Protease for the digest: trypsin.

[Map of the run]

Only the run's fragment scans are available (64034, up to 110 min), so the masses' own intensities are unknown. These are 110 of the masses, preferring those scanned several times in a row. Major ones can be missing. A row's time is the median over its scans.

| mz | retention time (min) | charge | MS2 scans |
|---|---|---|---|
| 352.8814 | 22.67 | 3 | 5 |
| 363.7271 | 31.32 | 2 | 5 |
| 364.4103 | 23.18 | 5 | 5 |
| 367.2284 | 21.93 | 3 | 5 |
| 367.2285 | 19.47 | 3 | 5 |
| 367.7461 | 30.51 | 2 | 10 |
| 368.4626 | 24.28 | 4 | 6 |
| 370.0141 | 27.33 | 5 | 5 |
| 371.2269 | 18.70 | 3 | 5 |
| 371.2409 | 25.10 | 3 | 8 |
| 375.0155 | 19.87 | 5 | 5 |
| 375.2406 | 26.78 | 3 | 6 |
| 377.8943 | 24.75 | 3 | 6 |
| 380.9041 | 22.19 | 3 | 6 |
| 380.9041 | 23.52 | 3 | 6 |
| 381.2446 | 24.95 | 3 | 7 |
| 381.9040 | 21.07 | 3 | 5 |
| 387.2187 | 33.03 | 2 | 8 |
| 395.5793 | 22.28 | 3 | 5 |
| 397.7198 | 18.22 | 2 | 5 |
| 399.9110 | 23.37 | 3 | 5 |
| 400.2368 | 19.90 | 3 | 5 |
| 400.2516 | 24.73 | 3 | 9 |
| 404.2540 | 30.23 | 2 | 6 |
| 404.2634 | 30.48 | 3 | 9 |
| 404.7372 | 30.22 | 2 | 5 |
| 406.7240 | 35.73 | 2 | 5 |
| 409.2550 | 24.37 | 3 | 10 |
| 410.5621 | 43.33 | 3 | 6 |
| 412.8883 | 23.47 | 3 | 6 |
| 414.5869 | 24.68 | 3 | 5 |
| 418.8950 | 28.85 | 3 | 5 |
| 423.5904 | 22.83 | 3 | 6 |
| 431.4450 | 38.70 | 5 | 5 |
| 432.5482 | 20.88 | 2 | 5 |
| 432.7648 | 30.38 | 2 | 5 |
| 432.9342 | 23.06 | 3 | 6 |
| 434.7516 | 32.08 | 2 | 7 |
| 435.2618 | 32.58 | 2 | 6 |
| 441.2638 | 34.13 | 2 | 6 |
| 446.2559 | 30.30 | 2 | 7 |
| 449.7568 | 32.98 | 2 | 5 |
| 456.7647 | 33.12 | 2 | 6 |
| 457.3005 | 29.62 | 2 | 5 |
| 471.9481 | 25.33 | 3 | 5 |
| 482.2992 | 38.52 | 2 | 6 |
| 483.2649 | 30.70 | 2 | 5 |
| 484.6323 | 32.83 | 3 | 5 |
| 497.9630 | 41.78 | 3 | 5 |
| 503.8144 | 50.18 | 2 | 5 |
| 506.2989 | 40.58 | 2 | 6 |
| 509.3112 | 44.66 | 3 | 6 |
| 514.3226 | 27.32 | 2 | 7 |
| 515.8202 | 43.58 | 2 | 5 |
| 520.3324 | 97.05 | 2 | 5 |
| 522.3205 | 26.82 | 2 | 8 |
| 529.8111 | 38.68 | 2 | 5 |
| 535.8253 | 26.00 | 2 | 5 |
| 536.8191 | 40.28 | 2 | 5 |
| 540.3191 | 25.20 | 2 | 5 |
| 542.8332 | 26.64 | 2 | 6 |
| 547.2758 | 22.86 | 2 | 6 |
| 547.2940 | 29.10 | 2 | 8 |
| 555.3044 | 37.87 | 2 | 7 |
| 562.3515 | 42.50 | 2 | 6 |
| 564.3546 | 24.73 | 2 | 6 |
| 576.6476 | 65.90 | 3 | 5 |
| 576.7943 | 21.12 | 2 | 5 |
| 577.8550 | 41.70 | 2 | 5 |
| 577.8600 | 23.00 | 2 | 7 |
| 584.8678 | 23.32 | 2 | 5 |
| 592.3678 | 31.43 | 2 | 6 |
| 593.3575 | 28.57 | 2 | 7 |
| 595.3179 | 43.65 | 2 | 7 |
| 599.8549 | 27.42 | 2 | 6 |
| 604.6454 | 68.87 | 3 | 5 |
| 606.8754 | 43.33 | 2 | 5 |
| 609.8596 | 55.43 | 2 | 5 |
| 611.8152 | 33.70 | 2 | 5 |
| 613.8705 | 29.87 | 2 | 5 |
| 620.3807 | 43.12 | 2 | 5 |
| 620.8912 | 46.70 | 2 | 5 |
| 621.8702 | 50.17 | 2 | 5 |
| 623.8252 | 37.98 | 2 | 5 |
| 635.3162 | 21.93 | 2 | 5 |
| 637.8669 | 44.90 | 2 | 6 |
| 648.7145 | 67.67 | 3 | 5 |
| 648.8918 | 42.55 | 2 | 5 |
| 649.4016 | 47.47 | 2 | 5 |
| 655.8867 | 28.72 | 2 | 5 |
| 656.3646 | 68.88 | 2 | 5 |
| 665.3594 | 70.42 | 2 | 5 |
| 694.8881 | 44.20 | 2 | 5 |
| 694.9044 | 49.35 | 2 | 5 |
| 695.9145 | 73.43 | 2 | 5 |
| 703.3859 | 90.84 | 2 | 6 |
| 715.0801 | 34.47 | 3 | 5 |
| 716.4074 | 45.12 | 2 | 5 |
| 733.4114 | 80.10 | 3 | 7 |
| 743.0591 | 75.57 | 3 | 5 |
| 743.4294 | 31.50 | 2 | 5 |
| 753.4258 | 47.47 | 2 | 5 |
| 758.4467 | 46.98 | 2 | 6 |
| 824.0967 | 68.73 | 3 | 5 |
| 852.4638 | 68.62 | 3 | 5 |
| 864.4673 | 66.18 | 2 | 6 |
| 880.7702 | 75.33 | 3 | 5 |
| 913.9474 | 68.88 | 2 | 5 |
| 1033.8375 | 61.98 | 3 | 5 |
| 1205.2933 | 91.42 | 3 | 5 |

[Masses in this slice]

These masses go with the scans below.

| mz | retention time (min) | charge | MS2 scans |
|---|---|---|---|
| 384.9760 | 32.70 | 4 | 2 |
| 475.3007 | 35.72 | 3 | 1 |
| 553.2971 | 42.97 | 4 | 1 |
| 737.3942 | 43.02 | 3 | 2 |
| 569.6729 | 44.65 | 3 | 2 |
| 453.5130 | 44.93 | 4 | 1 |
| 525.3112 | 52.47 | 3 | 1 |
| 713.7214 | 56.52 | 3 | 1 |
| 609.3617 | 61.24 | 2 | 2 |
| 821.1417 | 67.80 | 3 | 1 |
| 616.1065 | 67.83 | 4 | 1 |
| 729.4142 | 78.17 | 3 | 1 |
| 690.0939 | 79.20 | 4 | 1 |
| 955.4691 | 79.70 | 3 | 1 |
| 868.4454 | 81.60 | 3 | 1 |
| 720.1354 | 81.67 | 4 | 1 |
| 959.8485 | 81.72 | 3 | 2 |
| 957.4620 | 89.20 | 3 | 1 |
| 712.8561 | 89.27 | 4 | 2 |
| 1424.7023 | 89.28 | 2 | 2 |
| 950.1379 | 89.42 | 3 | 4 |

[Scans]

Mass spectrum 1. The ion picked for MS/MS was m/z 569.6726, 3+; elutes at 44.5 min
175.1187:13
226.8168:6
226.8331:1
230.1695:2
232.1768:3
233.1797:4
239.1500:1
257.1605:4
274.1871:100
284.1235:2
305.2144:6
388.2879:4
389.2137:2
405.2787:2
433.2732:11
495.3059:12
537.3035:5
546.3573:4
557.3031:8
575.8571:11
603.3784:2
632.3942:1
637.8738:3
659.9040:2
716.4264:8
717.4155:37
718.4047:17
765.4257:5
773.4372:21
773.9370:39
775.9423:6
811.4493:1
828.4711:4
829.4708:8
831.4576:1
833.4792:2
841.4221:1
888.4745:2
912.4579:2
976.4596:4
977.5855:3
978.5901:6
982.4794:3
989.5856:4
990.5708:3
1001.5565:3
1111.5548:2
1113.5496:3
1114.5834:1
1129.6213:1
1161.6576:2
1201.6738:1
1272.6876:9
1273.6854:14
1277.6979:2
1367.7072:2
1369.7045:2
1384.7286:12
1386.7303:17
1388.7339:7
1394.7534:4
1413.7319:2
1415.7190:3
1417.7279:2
Assignments: {"y1": 175.1187, "y2": 274.1871, "y3": 389.2137, "y5": 557.3031, "y6++": 495.3059, "y8": 1161.6576, "y9++": 637.8738, "b1": 433.2732, "b2": 546.3573, "b3": 603.3784, "b4": 718.4047, "b5++": 575.8571, "b7++": 659.9040, "b8++": 717.4155, "y2-NH3": 257.1605, "a1": 405.2787, "internal PAD": 284.1235, "internal DK(tmtpro)PA": 716.4264, "cleaved tag": 305.2144}
Peptide: (tmtpro)-QLGDK(tmtpro)PADVR [near certain, 99%]

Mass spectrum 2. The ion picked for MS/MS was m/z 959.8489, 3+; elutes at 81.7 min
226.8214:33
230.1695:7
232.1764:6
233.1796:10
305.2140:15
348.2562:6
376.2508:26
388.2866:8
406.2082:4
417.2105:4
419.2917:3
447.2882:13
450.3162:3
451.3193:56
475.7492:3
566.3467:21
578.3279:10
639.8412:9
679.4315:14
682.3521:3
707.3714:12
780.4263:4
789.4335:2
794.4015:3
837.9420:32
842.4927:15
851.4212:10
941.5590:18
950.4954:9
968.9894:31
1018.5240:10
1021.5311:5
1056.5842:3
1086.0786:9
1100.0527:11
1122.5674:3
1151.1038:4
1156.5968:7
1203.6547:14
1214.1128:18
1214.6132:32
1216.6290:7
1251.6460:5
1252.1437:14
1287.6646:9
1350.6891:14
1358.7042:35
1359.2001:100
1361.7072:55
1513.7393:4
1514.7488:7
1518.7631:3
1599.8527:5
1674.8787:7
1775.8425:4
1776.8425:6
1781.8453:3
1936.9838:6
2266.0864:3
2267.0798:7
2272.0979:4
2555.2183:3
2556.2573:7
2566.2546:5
Assignments: {"y1": 451.3193, "y2": 566.3467, "y3": 679.4315, "y4": 842.4927, "y5": 941.5590, "y6": 1056.5842, "y7": 1203.6547, "y11": 1599.8527, "y17++": 1086.0786, "y20++": 1251.6460, "b1": 376.2508, "b2": 447.2882, "b3": 578.3279, "b4": 707.3714, "b5": 794.4015, "b6": 851.4212, "b7": 950.4954, "b8": 1021.5311, "b9": 1122.5674, "b10++": 639.8412, "b13++": 780.4263, "b14": 1674.8787, "b14++": 837.9420, "b16": 1936.9838, "b16++": 968.9894, "b17++": 1018.5240, "b18++": 1100.0527, "b19++": 1156.5968, "b20++": 1214.1128, "b11-NH3": 1358.7042, "a1": 348.2562, "a2": 419.2917, "cleaved tag": 305.2140, "b20++ 13C": 1214.6132, "y20++ 13C": 1252.1437}
Peptide: (tmtpro)-AAMESGVATRPIADFDVYIDK(tmtpro) [near certain, 99%]

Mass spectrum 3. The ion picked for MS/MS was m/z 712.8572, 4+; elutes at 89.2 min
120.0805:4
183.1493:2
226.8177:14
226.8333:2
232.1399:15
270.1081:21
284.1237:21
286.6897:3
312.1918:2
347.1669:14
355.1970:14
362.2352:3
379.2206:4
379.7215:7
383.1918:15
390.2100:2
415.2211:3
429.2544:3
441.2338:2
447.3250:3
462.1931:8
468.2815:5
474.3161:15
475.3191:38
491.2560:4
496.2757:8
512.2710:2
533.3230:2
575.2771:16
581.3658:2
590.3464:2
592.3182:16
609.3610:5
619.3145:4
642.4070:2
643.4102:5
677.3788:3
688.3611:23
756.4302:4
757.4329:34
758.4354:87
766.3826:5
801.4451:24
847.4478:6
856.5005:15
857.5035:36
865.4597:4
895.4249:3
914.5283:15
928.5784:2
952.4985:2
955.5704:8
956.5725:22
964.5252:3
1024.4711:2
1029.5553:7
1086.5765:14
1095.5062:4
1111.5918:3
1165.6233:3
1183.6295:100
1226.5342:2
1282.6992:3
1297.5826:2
Assignments: {"y3": 390.2100, "y4": 491.2560, "y5": 619.3145, "y6": 766.3826, "y7": 895.4249, "y8": 1024.4711, "y9": 1095.5062, "y10": 1226.5342, "y11": 1297.5826, "b2": 533.3230, "b3": 590.3464, "b4": 677.3788, "b6": 865.4597, "b7": 964.5252, "b8": 1111.5918, "b6-H2O": 847.4478, "immonium F": 120.0805}
Peptide: (tmtpro)-IDGSSTVFPITEAMAEEFQTSQR [very likely, 90%]
Looks chimeric with: (tmtpro)-GLPADVVPGDILLLDDGR, 3+, precursor 713.74. Ions: y2 232.1399, y3 347.1669, y4 462.1931, b2 475.3191, y5 575.2771, b4 643.4102, y6 688.3611, b5 758.4354, y7 801.4451, b6 857.5035, y8 914.5283, b7 956.5725, y9 1029.5553, y10 1086.5765, y11 1183.6295, y12 1282.6992

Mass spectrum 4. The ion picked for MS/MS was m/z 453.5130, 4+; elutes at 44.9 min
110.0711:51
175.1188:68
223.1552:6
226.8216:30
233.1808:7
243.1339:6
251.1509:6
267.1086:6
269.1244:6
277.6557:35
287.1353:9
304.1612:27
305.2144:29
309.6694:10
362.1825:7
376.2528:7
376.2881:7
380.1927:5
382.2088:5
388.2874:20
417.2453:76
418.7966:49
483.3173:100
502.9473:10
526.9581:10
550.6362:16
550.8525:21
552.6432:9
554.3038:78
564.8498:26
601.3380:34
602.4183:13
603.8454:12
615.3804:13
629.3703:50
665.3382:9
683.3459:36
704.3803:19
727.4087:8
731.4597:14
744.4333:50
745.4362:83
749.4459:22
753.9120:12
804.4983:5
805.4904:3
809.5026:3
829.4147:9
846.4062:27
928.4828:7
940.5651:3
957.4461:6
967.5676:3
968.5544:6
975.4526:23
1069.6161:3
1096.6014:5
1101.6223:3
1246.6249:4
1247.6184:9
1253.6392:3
Assignments: {"y1": 175.1188, "y2": 304.1612, "y3": 417.2453, "y4": 554.3038, "y4++": 277.6557, "y5": 683.3459, "y6": 846.4062, "y7": 975.4526, "y8++": 704.3803, "b2++": 418.7966, "b3++": 483.3173, "b4++": 564.8498, "b5++": 629.3703, "y2-NH3": 287.1353, "y5-H2O": 665.3382, "y7-H2O": 957.4461, "b7-H2O++": 745.4362, "a1": 376.2881, "internal HL-CO": 223.1552, "internal LQ(deam)": 243.1339, "internal HL": 251.1509, "internal EH": 267.1086, "internal EHL-H2O": 362.1825, "internal EHL": 380.1927, "immonium H": 110.0711, "cleaved tag": 305.2144}
Peptide: (tmtpro)-VK(tmtpro)EYEHLQ(deam)R [near certain, 99%]

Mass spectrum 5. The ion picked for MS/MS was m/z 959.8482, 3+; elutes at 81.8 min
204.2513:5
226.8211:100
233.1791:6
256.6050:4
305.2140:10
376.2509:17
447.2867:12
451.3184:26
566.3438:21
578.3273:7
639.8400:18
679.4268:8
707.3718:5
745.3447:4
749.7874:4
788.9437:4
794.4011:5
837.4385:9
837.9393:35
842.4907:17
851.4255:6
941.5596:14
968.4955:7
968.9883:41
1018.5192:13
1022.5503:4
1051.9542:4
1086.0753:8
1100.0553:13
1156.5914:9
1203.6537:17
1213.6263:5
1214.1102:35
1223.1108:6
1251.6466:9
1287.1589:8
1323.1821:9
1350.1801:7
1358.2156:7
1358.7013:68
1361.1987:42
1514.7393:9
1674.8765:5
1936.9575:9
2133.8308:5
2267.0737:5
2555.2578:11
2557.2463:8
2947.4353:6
Same precursor as scan 2 and at about the same time. Shared peaks include that scan's y1, y2, y3, y4, y5, y7, y17++ and y20++.
Assignments: {"y1": 451.3184, "y2": 566.3438, "y3": 679.4268, "y4": 842.4907, "y5": 941.5596, "y7": 1203.6537, "y17++": 1086.0753, "y20++": 1251.6466, "b1": 376.2509, "b2": 447.2867, "b3": 578.3273, "b4": 707.3718, "b5": 794.4011, "b6": 851.4255, "b10++": 639.8400, "b14": 1674.8765, "b14++": 837.9393, "b16": 1936.9575, "b16++": 968.9883, "b17++": 1018.5192, "b18++": 1100.0553, "b19++": 1156.5914, "b20++": 1214.1102, "b11-NH3": 1358.7013, "cleaved tag": 305.2140}
Peptide: (tmtpro)-AAMESGVATRPIADFDVYIDK(tmtpro) [near certain, 99%]

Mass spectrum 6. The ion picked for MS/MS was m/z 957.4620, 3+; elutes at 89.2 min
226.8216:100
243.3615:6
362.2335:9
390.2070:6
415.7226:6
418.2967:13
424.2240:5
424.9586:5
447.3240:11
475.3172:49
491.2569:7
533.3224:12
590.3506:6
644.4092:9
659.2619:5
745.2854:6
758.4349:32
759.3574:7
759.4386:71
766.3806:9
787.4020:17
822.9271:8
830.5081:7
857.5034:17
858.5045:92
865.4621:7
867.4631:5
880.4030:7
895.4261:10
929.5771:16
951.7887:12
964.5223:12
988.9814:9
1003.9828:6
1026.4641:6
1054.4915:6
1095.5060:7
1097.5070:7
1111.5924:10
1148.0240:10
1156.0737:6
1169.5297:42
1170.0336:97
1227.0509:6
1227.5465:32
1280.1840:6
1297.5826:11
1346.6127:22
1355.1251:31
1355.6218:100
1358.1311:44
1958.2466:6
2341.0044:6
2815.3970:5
Compared with scan 3, this peptide measures about 21.96 Da heavier. The peaks in common include scan 3's b7, b8, y3, y4, y6, y7, y9 and y11.
Assignments: {"y3": 390.2070, "y4": 491.2569, "y6": 766.3806, "y7": 895.4261, "y9": 1095.5060, "y11": 1297.5826, "y15++": 880.4030, "y19++": 1097.5070, "y21++": 1169.5297, "y22++": 1227.0509, "b1": 418.2967, "b2": 533.3224, "b3": 590.3506, "b6": 865.4621, "b7": 964.5223, "b8": 1111.5924, "precursor-NH3+++": 951.7887, "y21++ 13C": 1170.0336}
Peptide: (tmtpro)-IDGSSTVFPITEAMAEEFQTSQR + a sodium ion in place of a proton (+21.982 Da) (site open) [very likely, 90%]

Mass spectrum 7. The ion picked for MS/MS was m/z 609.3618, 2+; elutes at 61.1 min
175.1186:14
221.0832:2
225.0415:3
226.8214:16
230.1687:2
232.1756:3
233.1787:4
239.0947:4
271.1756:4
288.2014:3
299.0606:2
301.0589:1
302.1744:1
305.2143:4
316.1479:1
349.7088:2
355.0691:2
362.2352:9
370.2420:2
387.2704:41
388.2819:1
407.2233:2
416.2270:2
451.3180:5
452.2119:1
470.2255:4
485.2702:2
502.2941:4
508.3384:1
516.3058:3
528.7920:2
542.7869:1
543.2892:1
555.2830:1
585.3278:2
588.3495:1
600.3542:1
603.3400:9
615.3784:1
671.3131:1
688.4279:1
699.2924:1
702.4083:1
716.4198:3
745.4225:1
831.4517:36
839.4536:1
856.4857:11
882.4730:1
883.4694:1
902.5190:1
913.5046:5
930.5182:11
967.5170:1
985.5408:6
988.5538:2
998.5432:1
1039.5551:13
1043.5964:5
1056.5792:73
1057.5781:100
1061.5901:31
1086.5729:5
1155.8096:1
Assignments: {"y1": 175.1186, "y2": 288.2014, "y3": 387.2704, "y4": 502.2941, "y5": 615.3784, "y6": 702.4083, "y8": 856.4857, "b1": 362.2352, "b3": 516.3058, "b4": 603.3400, "b5": 716.4198, "b6": 831.4517, "b7": 930.5182, "b8": 1043.5964, "y2-NH3": 271.1756, "y3-NH3": 370.2420, "y4-NH3": 485.2702, "y8-NH3": 839.4536, "b4-H2O": 585.3278, "a5": 688.4279, "a7": 902.5190, "precursor-H2O++": 600.3542, "internal SLD": 316.1479, "internal PGSLD": 470.2255, "cleaved tag": 305.2143}
Peptide: (tmtpro)-GPGSLDVLR [near certain, 99%]

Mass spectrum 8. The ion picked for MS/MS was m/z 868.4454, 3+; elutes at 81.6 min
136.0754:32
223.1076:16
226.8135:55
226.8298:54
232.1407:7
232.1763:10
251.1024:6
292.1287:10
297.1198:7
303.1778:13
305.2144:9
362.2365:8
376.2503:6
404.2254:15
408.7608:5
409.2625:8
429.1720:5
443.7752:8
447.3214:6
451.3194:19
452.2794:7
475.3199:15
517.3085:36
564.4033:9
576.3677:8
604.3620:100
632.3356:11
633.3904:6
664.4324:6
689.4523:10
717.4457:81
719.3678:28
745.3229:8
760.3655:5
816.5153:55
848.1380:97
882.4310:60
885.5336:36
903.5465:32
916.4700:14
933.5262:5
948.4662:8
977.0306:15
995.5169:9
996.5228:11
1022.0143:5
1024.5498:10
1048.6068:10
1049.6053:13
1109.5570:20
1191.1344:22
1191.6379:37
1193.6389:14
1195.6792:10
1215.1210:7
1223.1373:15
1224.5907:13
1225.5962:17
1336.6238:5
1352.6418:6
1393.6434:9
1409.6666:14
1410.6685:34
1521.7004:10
Assignments: {"y2": 232.1407, "y3": 303.1778, "y4": 404.2254, "y5": 517.3085, "y6": 632.3356, "y7": 719.3678, "y8": 882.4310, "y9": 995.5169, "y10": 1109.5570, "y11": 1224.5907, "y12": 1352.6418, "y13": 1409.6666, "b1": 362.2365, "b2": 475.3199, "b3": 604.3620, "b4": 717.4457, "b5": 816.5153, "b6": 903.5465, "y14-H2O++": 760.3655, "b6-H2O": 885.5336, "b7-H2O": 1048.6068, "a2": 447.3214, "a3": 576.3677, "a4": 689.4523, "internal SY-CO": 223.1076, "internal SY": 251.1024, "internal YQ": 292.1287, "internal QGQD": 429.1720, "immonium Y": 136.0754, "cleaved tag": 305.2144, "y9 13C": 996.5228, "y11 13C": 1225.5962}
Peptide: (tmtpro)-GIEIVSYQGQDNIYSDLTAGR [near certain, 99%]

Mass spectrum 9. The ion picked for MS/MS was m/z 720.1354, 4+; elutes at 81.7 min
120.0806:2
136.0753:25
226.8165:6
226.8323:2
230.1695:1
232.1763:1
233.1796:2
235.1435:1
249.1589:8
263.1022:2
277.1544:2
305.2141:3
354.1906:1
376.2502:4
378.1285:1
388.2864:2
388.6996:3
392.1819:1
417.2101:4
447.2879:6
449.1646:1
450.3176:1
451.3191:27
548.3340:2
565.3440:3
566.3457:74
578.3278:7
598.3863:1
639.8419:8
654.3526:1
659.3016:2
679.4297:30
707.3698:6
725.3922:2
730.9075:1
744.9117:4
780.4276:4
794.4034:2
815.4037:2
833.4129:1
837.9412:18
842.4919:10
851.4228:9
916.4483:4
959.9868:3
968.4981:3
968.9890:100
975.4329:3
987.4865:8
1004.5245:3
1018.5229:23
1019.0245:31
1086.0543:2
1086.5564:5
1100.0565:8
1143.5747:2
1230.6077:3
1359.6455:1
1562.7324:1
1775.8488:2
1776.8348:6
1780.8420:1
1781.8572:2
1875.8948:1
The same neutral mass as scan 5, in a different charge state and at about the same time. The peaks in common include that scan's b14++, b16++, b17++, b18++, y1, y2, y3 and y4.
Assignments: {"y1": 451.3191, "y2": 566.3457, "y3": 679.4297, "y4": 842.4919, "b1": 376.2502, "b2": 447.2879, "b3": 578.3278, "b4": 707.3698, "b5": 794.4034, "b6": 851.4228, "b10++": 639.8419, "b12++": 744.9117, "b13++": 780.4276, "b14++": 837.9412, "b16++": 968.9890, "b17++": 1018.5229, "b18++": 1100.0565, "y2-H2O": 548.3340, "b6-H2O": 833.4129, "b16-H2O++": 959.9868, "internal YI-CO": 249.1589, "internal DF": 263.1022, "internal YI": 277.1544, "internal DFD": 378.1285, "internal YID": 392.1819, "internal ADFD": 449.1646, "internal PIADFD": 659.3016, "immonium F": 120.0806, "immonium Y": 136.0753, "cleaved tag": 305.2141, "b17++ 13C": 1019.0245}
Peptide: (tmtpro)-AAMESGVATRPIADFDVYIDK(tmtpro) [near certain, 99%]

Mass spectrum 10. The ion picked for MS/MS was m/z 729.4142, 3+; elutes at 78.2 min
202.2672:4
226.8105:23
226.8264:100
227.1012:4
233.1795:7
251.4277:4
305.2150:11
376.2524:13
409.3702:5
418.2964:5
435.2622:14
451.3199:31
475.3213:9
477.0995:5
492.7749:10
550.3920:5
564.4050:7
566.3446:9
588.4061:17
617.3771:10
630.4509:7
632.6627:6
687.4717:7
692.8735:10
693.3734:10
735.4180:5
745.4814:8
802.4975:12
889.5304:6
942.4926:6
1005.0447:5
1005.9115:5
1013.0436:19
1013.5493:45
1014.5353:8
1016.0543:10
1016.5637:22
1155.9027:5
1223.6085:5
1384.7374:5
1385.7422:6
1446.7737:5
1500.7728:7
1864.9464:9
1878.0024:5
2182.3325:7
Assignments: {"y4++": 435.2622, "y5++": 492.7749, "y9": 1384.7374, "y9++": 692.8735, "b1": 376.2524, "b2": 475.3213, "b3": 588.4061, "b4": 687.4717, "b5": 802.4975, "b6": 889.5304, "cleaved tag": 305.2150, "y9++ 13C": 693.3734, "y9 13C": 1385.7422}
Peptide: (tmtpro)-AVLVDSVVDDK(tmtpro)FN(deam)R [very likely, 95%]

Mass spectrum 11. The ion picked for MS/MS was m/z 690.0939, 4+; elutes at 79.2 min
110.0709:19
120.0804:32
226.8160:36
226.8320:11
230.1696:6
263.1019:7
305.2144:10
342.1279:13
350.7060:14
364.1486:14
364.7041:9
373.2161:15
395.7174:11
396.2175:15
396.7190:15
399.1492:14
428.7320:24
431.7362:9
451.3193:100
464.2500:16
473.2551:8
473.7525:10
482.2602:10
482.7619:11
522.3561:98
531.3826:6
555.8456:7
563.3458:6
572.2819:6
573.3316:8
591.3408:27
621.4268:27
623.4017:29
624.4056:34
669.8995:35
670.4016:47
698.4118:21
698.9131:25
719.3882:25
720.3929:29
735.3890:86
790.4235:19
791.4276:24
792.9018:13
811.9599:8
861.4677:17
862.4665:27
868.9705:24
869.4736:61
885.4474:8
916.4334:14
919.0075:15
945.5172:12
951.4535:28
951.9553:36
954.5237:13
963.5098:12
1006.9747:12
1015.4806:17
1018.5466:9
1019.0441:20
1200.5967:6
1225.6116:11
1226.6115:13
Assignments: {"y4": 572.2819, "y7": 885.4474, "y10": 1200.5967, "y12++": 735.3890, "y13++": 792.9018, "y16++": 951.4535, "y17++": 1015.4806, "b3": 591.3408, "b4++": 364.7041, "b5++": 428.7320, "b6++": 464.2500, "y17-NH3++": 1006.9747, "b3-H2O": 573.3316, "a3": 563.3458, "immonium H": 110.0709, "cleaved tag": 305.2144, "y16++ 13C": 951.9553}
Peptide: (tmtpro)-QGTHQAMDDIRESVAELAYYR [very likely, 90%]

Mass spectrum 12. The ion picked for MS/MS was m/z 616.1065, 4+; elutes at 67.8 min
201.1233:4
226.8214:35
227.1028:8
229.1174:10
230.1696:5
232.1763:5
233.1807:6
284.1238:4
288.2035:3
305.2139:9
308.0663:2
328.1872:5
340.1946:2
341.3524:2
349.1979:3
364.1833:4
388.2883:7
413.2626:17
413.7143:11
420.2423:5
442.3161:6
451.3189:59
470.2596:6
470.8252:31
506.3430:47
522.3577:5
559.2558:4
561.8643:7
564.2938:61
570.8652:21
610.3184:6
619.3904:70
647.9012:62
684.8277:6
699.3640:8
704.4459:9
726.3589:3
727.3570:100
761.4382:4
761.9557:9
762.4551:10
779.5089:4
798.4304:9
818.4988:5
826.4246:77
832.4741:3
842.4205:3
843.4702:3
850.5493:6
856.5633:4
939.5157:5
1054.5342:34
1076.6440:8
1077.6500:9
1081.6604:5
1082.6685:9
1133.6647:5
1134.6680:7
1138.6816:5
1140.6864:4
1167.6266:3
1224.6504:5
Assignments: {"y1": 451.3189, "y2++": 442.3161, "y3++": 470.8252, "y4++": 506.3430, "y5++": 570.8652, "y6++": 619.3904, "y6+++": 413.2626, "y7++": 647.9012, "y8++": 704.4459, "y9++": 761.9557, "y10++": 818.4988, "b3": 564.2938, "b4": 727.3570, "b5": 826.4246, "b6": 939.5157, "b7": 1054.5342, "b8": 1167.6266, "b9": 1224.6504, "y5-H2O++": 561.8643, "a4": 699.3640, "a5": 798.4304, "internal ID-CO": 201.1233, "internal PE": 227.1028, "internal ID": 229.1174, "internal GPE": 284.1238, "internal VID": 328.1872, "cleaved tag": 305.2139, "y9++ 13C": 762.4551}
Peptide: (tmtpro)-GSDYVIDLGPEAGK(tmtpro)K(tmtpro) [near certain, 99%]

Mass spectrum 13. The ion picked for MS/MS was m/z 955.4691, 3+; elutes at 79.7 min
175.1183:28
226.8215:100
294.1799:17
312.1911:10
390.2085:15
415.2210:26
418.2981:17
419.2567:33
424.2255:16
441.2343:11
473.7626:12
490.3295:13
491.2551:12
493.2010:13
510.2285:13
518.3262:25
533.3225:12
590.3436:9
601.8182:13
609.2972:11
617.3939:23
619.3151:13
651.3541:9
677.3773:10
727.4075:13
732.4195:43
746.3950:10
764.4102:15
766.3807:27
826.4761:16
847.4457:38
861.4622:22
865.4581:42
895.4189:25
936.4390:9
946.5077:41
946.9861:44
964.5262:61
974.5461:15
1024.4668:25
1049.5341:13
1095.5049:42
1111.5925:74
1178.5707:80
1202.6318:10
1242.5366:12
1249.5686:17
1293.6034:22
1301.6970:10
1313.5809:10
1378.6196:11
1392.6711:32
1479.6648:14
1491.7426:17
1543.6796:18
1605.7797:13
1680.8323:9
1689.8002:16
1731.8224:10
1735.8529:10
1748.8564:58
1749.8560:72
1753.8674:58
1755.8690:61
Compared with scan 3, this peptide measures about 15.99 Da heavier. The peaks in common include scan 3's b8, y3, y4, y5, y6, y7, y8 and y9. Moved by the same mass: that scan's y10 to 1242.5366, y11 to 1313.5809.
Assignments: {"y1": 175.1183, "y3": 390.2085, "y4": 491.2551, "y5": 619.3151, "y6": 766.3807, "y7": 895.4189, "y8": 1024.4668, "y9": 1095.5049, "y10": 1242.5366, "y11": 1313.5809, "y13": 1543.6796, "b1": 418.2981, "b2": 533.3225, "b3": 590.3436, "b4": 677.3773, "b5": 764.4102, "b6": 865.4581, "b7": 964.5262, "b8": 1111.5925, "y12-CH4SO": 1378.6196, "y13-CH4SO": 1479.6648, "y15-CH4SO": 1689.8002, "b5-H2O": 746.3950, "b6-H2O": 847.4457, "b7-H2O": 946.5077, "internal PIT-H2O": 294.1799, "internal PIT": 312.1911, "internal ITEA": 415.2210, "internal PITE": 441.2343}
Peptide: (tmtpro)-IDGSSTVFPITEAM(ox)AEEFQTSQR [near certain, 99%]

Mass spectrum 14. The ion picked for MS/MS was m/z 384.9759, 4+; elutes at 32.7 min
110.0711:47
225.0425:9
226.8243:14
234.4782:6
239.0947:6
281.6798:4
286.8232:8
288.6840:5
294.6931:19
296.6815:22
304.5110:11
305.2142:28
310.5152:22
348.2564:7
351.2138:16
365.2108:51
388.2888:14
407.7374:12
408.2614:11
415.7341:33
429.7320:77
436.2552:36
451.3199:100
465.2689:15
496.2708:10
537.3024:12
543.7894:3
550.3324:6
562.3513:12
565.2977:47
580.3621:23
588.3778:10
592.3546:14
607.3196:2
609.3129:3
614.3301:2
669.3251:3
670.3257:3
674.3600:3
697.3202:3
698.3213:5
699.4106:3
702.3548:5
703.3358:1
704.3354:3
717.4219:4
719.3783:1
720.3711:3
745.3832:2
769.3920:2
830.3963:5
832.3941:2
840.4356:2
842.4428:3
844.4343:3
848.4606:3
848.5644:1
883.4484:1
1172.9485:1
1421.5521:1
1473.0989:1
Assignments: {"y1": 451.3199, "y2": 580.3621, "b1": 436.2552, "b2": 592.3546, "b2++": 296.6815, "b3++": 365.2108, "b4++": 429.7320, "b4+++": 286.8232, "b6++": 543.7894, "y2-H2O": 562.3513, "y2-H2O++": 281.6798, "a1": 408.2614, "immonium H": 110.0711, "cleaved tag": 305.2142}
Peptide: (tmtpro)-MRHEVEK(tmtpro) [near certain, 99%]

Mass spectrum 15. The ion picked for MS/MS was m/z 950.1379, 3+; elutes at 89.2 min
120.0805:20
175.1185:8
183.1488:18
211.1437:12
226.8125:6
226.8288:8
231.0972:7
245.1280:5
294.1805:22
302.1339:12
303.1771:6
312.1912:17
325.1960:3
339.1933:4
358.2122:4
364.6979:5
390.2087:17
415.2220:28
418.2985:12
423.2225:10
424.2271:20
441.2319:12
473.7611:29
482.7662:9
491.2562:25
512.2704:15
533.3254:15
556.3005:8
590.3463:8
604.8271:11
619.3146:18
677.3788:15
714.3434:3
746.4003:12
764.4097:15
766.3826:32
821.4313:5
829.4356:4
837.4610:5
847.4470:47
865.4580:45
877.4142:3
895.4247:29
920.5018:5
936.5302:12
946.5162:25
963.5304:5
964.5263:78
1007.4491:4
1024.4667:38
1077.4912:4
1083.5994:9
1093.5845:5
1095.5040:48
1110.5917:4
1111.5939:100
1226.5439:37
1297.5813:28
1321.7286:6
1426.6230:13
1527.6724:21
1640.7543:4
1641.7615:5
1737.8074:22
The same neutral mass as scan 3, at another charge and at about the same time. The peaks in common include that scan's y4, y5, y6, y7, y8, y9, y10 and y11.
Assignments: {"y1": 175.1185, "y2": 303.1771, "y3": 390.2087, "y4": 491.2562, "y5": 619.3146, "y6": 766.3826, "y7": 895.4247, "y8": 1024.4667, "y9": 1095.5040, "y10": 1226.5439, "y11": 1297.5813, "y12": 1426.6230, "y13": 1527.6724, "y14": 1640.7543, "y15": 1737.8074, "b1": 418.2985, "b2": 533.3254, "b3": 590.3463, "b4": 677.3788, "b5": 764.4097, "b6": 865.4580, "b7": 964.5263, "b8": 1111.5939, "b10": 1321.7286, "y7-H2O": 877.4142, "y8-NH3": 1007.4491, "y9-H2O": 1077.4912, "b5-H2O": 746.4003, "b6-H2O": 847.4470, "b7-H2O": 946.5162, "b8-H2O": 1093.5845, "a6": 837.4610, "a7": 936.5302, "a8": 1083.5994, "internal PI-CO": 183.1488, "internal PI": 211.1437, "internal TE": 231.0972, "internal FP": 245.1280, "internal PIT-H2O": 294.1805, "internal TEA": 302.1339, "internal PIT": 312.1912, "internal FPI": 358.2122, "internal PITE": 441.2319, "internal PITEA": 512.2704, "immonium F": 120.0805, "y14 13C": 1641.7615}
Peptide: (tmtpro)-IDGSSTVFPITEAMAEEFQTSQR [near certain, 99%]

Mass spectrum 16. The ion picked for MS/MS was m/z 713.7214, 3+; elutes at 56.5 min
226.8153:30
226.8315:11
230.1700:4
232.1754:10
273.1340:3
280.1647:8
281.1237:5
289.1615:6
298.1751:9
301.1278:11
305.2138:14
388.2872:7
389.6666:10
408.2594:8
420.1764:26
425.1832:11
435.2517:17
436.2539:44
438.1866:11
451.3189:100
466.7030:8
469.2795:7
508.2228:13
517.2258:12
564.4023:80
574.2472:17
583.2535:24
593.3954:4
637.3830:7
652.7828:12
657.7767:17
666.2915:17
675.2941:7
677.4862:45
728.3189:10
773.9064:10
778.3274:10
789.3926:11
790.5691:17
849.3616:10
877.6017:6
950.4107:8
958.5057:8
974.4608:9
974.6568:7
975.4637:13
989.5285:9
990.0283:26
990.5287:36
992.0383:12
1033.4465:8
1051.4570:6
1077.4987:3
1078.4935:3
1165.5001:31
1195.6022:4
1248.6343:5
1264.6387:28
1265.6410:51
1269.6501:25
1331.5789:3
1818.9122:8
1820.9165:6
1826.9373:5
Assignments: {"y1": 451.3189, "y2": 564.4023, "y3": 677.4862, "y4": 790.5691, "y5": 877.6017, "y6": 974.6568, "b2": 301.1278, "b3": 438.1866, "b6": 778.3274, "b6++": 389.6666, "b7": 849.3616, "b7++": 425.1832, "b8": 950.4107, "b9": 1051.4570, "b10": 1165.5001, "b10++": 583.2535, "b12++": 675.2941, "y9-NH3++": 637.3830, "b3-H2O": 420.1764, "b4-H2O": 517.2258, "b8-H2O++": 466.7030, "b9-H2O": 1033.4465, "b10-H2O++": 574.2472, "b12-H2O": 1331.5789, "b12-H2O++": 666.2915, "a2": 273.1340, "internal PSL-H2O": 280.1647, "internal PSL": 298.1751, "cleaved tag": 305.2138}
Peptide: HYHPQDATTNPSLLLK(tmtpro) [near certain, 99%]

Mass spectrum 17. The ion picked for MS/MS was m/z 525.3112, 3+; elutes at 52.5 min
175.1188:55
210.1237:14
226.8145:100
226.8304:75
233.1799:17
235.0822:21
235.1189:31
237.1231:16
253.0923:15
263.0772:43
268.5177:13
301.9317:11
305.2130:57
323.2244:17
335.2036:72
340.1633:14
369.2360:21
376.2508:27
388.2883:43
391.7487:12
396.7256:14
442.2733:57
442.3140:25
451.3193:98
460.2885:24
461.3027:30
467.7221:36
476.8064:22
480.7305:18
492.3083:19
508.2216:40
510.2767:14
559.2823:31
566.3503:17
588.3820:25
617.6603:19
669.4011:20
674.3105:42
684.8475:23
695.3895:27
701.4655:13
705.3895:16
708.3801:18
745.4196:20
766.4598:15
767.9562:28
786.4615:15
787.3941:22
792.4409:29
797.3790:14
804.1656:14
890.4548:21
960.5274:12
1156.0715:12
Assignments: {"y1": 451.3193, "y2": 566.3503, "y3": 695.3895, "y4": 792.4409, "y4++": 396.7256, "b1": 442.2733, "b3": 669.4011, "b3++": 335.2036, "b4++": 391.7487, "cleaved tag": 305.2130}
Peptide: (tmtpro)-HLNLPEDK(tmtpro) [near certain, 99%]

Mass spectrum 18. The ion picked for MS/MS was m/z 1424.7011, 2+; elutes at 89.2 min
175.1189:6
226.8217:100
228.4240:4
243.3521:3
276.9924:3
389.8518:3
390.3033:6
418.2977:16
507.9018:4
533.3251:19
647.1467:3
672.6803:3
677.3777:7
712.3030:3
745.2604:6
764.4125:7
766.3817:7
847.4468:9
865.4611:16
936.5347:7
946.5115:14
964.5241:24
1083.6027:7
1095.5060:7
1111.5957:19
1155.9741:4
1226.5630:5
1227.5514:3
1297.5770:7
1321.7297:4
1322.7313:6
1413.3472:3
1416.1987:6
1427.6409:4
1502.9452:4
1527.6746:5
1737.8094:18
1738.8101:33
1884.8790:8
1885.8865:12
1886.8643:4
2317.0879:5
Same neutral mass as scan 15, in a different charge state and at about the same time. Recurring here: scan 15's b8, b10, y1, y6, y9, y11, y13 and y15.
Assignments: {"y1": 175.1189, "y6": 766.3817, "y9": 1095.5060, "y11": 1297.5770, "y13": 1527.6746, "y15": 1737.8094, "y16": 1884.8790, "b1": 418.2977, "b2": 533.3251, "b4": 677.3777, "b5": 764.4125, "b6": 865.4611, "b7": 964.5241, "b8": 1111.5957, "b10": 1321.7297, "b6-H2O": 847.4468, "b7-H2O": 946.5115, "a1": 390.3033, "a7": 936.5347, "a8": 1083.6027, "precursor-NH3++": 1416.1987, "b10 13C": 1322.7313, "y15 13C": 1738.8101, "y16 13C": 1885.8865}
Peptide: (tmtpro)-IDGSSTVFPITEAMAEEFQTSQR [near certain, 99%]

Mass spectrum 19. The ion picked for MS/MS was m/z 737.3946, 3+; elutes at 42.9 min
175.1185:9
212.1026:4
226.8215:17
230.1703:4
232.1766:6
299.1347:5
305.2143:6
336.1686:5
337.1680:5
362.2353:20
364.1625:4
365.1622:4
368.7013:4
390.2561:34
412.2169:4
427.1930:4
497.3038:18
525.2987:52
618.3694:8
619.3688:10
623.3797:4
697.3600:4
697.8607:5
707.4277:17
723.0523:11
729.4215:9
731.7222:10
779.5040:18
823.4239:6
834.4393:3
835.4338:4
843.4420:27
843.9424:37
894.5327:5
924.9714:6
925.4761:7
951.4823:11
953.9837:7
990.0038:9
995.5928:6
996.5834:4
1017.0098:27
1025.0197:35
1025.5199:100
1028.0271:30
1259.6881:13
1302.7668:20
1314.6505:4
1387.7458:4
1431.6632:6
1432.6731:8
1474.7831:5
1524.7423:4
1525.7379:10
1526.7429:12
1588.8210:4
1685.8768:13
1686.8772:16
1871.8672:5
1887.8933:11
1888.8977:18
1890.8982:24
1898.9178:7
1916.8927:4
Assignments: {"y1": 175.1185, "y4": 779.5040, "y4++": 390.2561, "y5": 894.5327, "y8": 1259.6881, "y9": 1387.7458, "y10": 1474.7831, "y11": 1588.8210, "y12": 1685.8768, "y12++": 843.4420, "y13++": 924.9714, "b1": 362.2353, "b2": 525.2987, "b5": 823.4239, "b6": 951.4823, "b10": 1431.6632, "y12-H2O++": 834.4393, "a2": 497.3038, "precursor-NH3+++": 731.7222, "internal PNS": 299.1347, "internal PNSQ": 427.1930, "cleaved tag": 305.2143, "y12++ 13C": 843.9424, "y13++ 13C": 925.4761, "b10 13C": 1432.6731, "y12 13C": 1686.8772}
Peptide: (tmtpro)-GYPNSQYTTDATK(tmtpro)R [near certain, 99%]

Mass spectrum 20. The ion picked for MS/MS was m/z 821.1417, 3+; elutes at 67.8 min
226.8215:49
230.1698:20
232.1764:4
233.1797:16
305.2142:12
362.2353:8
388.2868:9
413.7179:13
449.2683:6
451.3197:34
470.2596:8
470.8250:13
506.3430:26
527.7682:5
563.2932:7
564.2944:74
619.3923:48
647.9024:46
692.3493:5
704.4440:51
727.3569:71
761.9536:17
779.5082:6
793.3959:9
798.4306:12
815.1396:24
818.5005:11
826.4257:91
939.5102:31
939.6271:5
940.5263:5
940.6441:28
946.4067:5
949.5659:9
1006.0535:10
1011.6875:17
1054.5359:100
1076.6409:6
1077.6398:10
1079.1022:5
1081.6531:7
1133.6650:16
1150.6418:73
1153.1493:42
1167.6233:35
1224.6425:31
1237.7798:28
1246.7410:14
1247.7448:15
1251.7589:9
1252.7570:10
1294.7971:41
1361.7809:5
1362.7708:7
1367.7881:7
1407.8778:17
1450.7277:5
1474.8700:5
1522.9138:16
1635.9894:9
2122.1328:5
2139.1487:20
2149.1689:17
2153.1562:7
The same neutral mass as scan 12, in a different charge state and at about the same time. The peaks in common include that scan's y1, y3++, y4++, y6++, y7++, y8++, y9++ and y10++.
Assignments: {"y1": 451.3197, "y3": 940.6441, "y3++": 470.8250, "y4": 1011.6875, "y4++": 506.3430, "y6": 1237.7798, "y6++": 619.3923, "y7": 1294.7971, "y7++": 647.9024, "y8": 1407.8778, "y8++": 704.4440, "y9": 1522.9138, "y9++": 761.9536, "y10": 1635.9894, "y10++": 818.5005, "y12++": 949.5659, "b1": 362.2353, "b2": 449.2683, "b3": 564.2944, "b4": 727.3569, "b5": 826.4257, "b6": 939.5102, "b7": 1054.5359, "b8": 1167.6233, "b9": 1224.6425, "b11": 1450.7277, "b14++": 1006.0535, "a5": 798.4306, "precursor-H2O+++": 815.1396, "cleaved tag": 305.2142}
Peptide: (tmtpro)-GSDYVIDLGPEAGK(tmtpro)K(tmtpro) [near certain, 99%]

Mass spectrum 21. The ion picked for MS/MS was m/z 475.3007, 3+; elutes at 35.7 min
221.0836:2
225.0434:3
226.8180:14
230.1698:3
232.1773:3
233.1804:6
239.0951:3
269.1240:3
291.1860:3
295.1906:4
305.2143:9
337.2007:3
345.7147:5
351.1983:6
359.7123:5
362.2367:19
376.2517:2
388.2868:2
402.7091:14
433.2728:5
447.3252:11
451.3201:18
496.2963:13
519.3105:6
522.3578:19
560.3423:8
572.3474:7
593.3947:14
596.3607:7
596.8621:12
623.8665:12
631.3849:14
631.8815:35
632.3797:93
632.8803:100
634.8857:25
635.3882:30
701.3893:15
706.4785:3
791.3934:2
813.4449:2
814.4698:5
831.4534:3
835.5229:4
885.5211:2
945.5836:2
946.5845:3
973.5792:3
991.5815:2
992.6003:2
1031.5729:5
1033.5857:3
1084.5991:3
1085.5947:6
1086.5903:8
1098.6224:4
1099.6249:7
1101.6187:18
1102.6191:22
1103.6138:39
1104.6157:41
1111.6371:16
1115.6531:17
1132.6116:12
Assignments: {"y1": 451.3201, "y2": 522.3578, "y3": 593.3947, "y4": 706.4785, "y5": 835.5229, "b1": 433.2728, "b2++": 295.1906, "b3++": 359.7123, "b6": 973.5792, "b2-NH3": 572.3474, "b3-NH3": 701.3893, "b3-NH3++": 351.1983, "b4-NH3": 814.4698, "a6": 945.5836, "cleaved tag": 305.2143}
Peptide: (tmtpro)-QREIAAK(tmtpro) [very likely, 90%]

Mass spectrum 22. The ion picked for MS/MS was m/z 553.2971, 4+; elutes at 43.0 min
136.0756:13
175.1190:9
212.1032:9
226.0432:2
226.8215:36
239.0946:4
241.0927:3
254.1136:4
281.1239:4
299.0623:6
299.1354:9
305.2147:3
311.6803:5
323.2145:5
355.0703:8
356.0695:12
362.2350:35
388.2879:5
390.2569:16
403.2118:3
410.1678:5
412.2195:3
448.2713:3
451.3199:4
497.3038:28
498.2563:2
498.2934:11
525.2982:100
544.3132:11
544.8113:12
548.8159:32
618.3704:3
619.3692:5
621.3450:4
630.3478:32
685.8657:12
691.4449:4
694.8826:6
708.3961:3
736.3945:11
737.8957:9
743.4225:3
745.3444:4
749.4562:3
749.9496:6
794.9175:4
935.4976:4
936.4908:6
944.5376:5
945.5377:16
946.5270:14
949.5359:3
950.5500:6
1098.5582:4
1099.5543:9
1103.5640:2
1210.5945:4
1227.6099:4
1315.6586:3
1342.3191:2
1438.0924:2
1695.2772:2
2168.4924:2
The same neutral mass as scan 19, in a different charge state and at about the same time. Shared peaks include scan 19's b1, b2, y1 and y4++.
Assignments: {"y1": 175.1190, "y4++": 390.2569, "y6++": 498.2934, "y7++": 548.8159, "y8++": 630.3478, "y10++": 737.8957, "y11++": 794.9175, "b1": 362.2350, "b2": 525.2982, "b4": 736.3945, "y3-NH3": 691.4449, "y8-H2O++": 621.3450, "y9-NH3++": 685.8657, "a2": 497.3038, "a4": 708.3961, "internal PN": 212.1032, "internal PNS-H2O": 281.1239, "internal PNS": 299.1354, "immonium Y": 136.0756, "cleaved tag": 305.2147}
Peptide: (tmtpro)-GYPNSQYTTDATK(tmtpro)R [near certain, 99%]

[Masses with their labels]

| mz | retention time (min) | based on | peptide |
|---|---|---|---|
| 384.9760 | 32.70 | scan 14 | (tmtpro)-MRHEVEK(tmtpro) |
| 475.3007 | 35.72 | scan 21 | (tmtpro)-QREIAAK(tmtpro) |
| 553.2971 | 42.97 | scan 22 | (tmtpro)-GYPNSQYTTDATK(tmtpro)R |
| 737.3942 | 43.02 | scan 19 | (tmtpro)-GYPNSQYTTDATK(tmtpro)R |
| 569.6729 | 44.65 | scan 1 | (tmtpro)-QLGDK(tmtpro)PADVR |
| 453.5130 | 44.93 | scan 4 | (tmtpro)-VK(tmtpro)EYEHLQ(deam)R |
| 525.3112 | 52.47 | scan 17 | (tmtpro)-HLNLPEDK(tmtpro) |
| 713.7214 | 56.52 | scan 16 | HYHPQDATTNPSLLLK(tmtpro) |
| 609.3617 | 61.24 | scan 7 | (tmtpro)-GPGSLDVLR |
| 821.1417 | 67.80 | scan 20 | (tmtpro)-GSDYVIDLGPEAGK(tmtpro)K(tmtpro) |
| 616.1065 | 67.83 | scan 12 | (tmtpro)-GSDYVIDLGPEAGK(tmtpro)K(tmtpro) |
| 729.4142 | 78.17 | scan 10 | (tmtpro)-AVLVDSVVDDK(tmtpro)FN(deam)R |
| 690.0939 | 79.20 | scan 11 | (tmtpro)-QGTHQAMDDIRESVAELAYYR |
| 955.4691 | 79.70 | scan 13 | (tmtpro)-IDGSSTVFPITEAM(ox)AEEFQTSQR |
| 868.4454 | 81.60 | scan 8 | (tmtpro)-GIEIVSYQGQDNIYSDLTAGR |
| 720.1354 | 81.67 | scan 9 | (tmtpro)-AAMESGVATRPIADFDVYIDK(tmtpro) |
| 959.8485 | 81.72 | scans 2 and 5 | (tmtpro)-AAMESGVATRPIADFDVYIDK(tmtpro) |
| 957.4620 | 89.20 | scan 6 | (tmtpro)-IDGSSTVFPITEAMAEEFQTSQR + a sodium ion in place of a proton (+21.982 Da) (site open) |
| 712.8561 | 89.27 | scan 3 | (tmtpro)-IDGSSTVFPITEAMAEEFQTSQR |
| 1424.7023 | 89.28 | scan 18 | (tmtpro)-IDGSSTVFPITEAMAEEFQTSQR |
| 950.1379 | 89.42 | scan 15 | (tmtpro)-IDGSSTVFPITEAMAEEFQTSQR |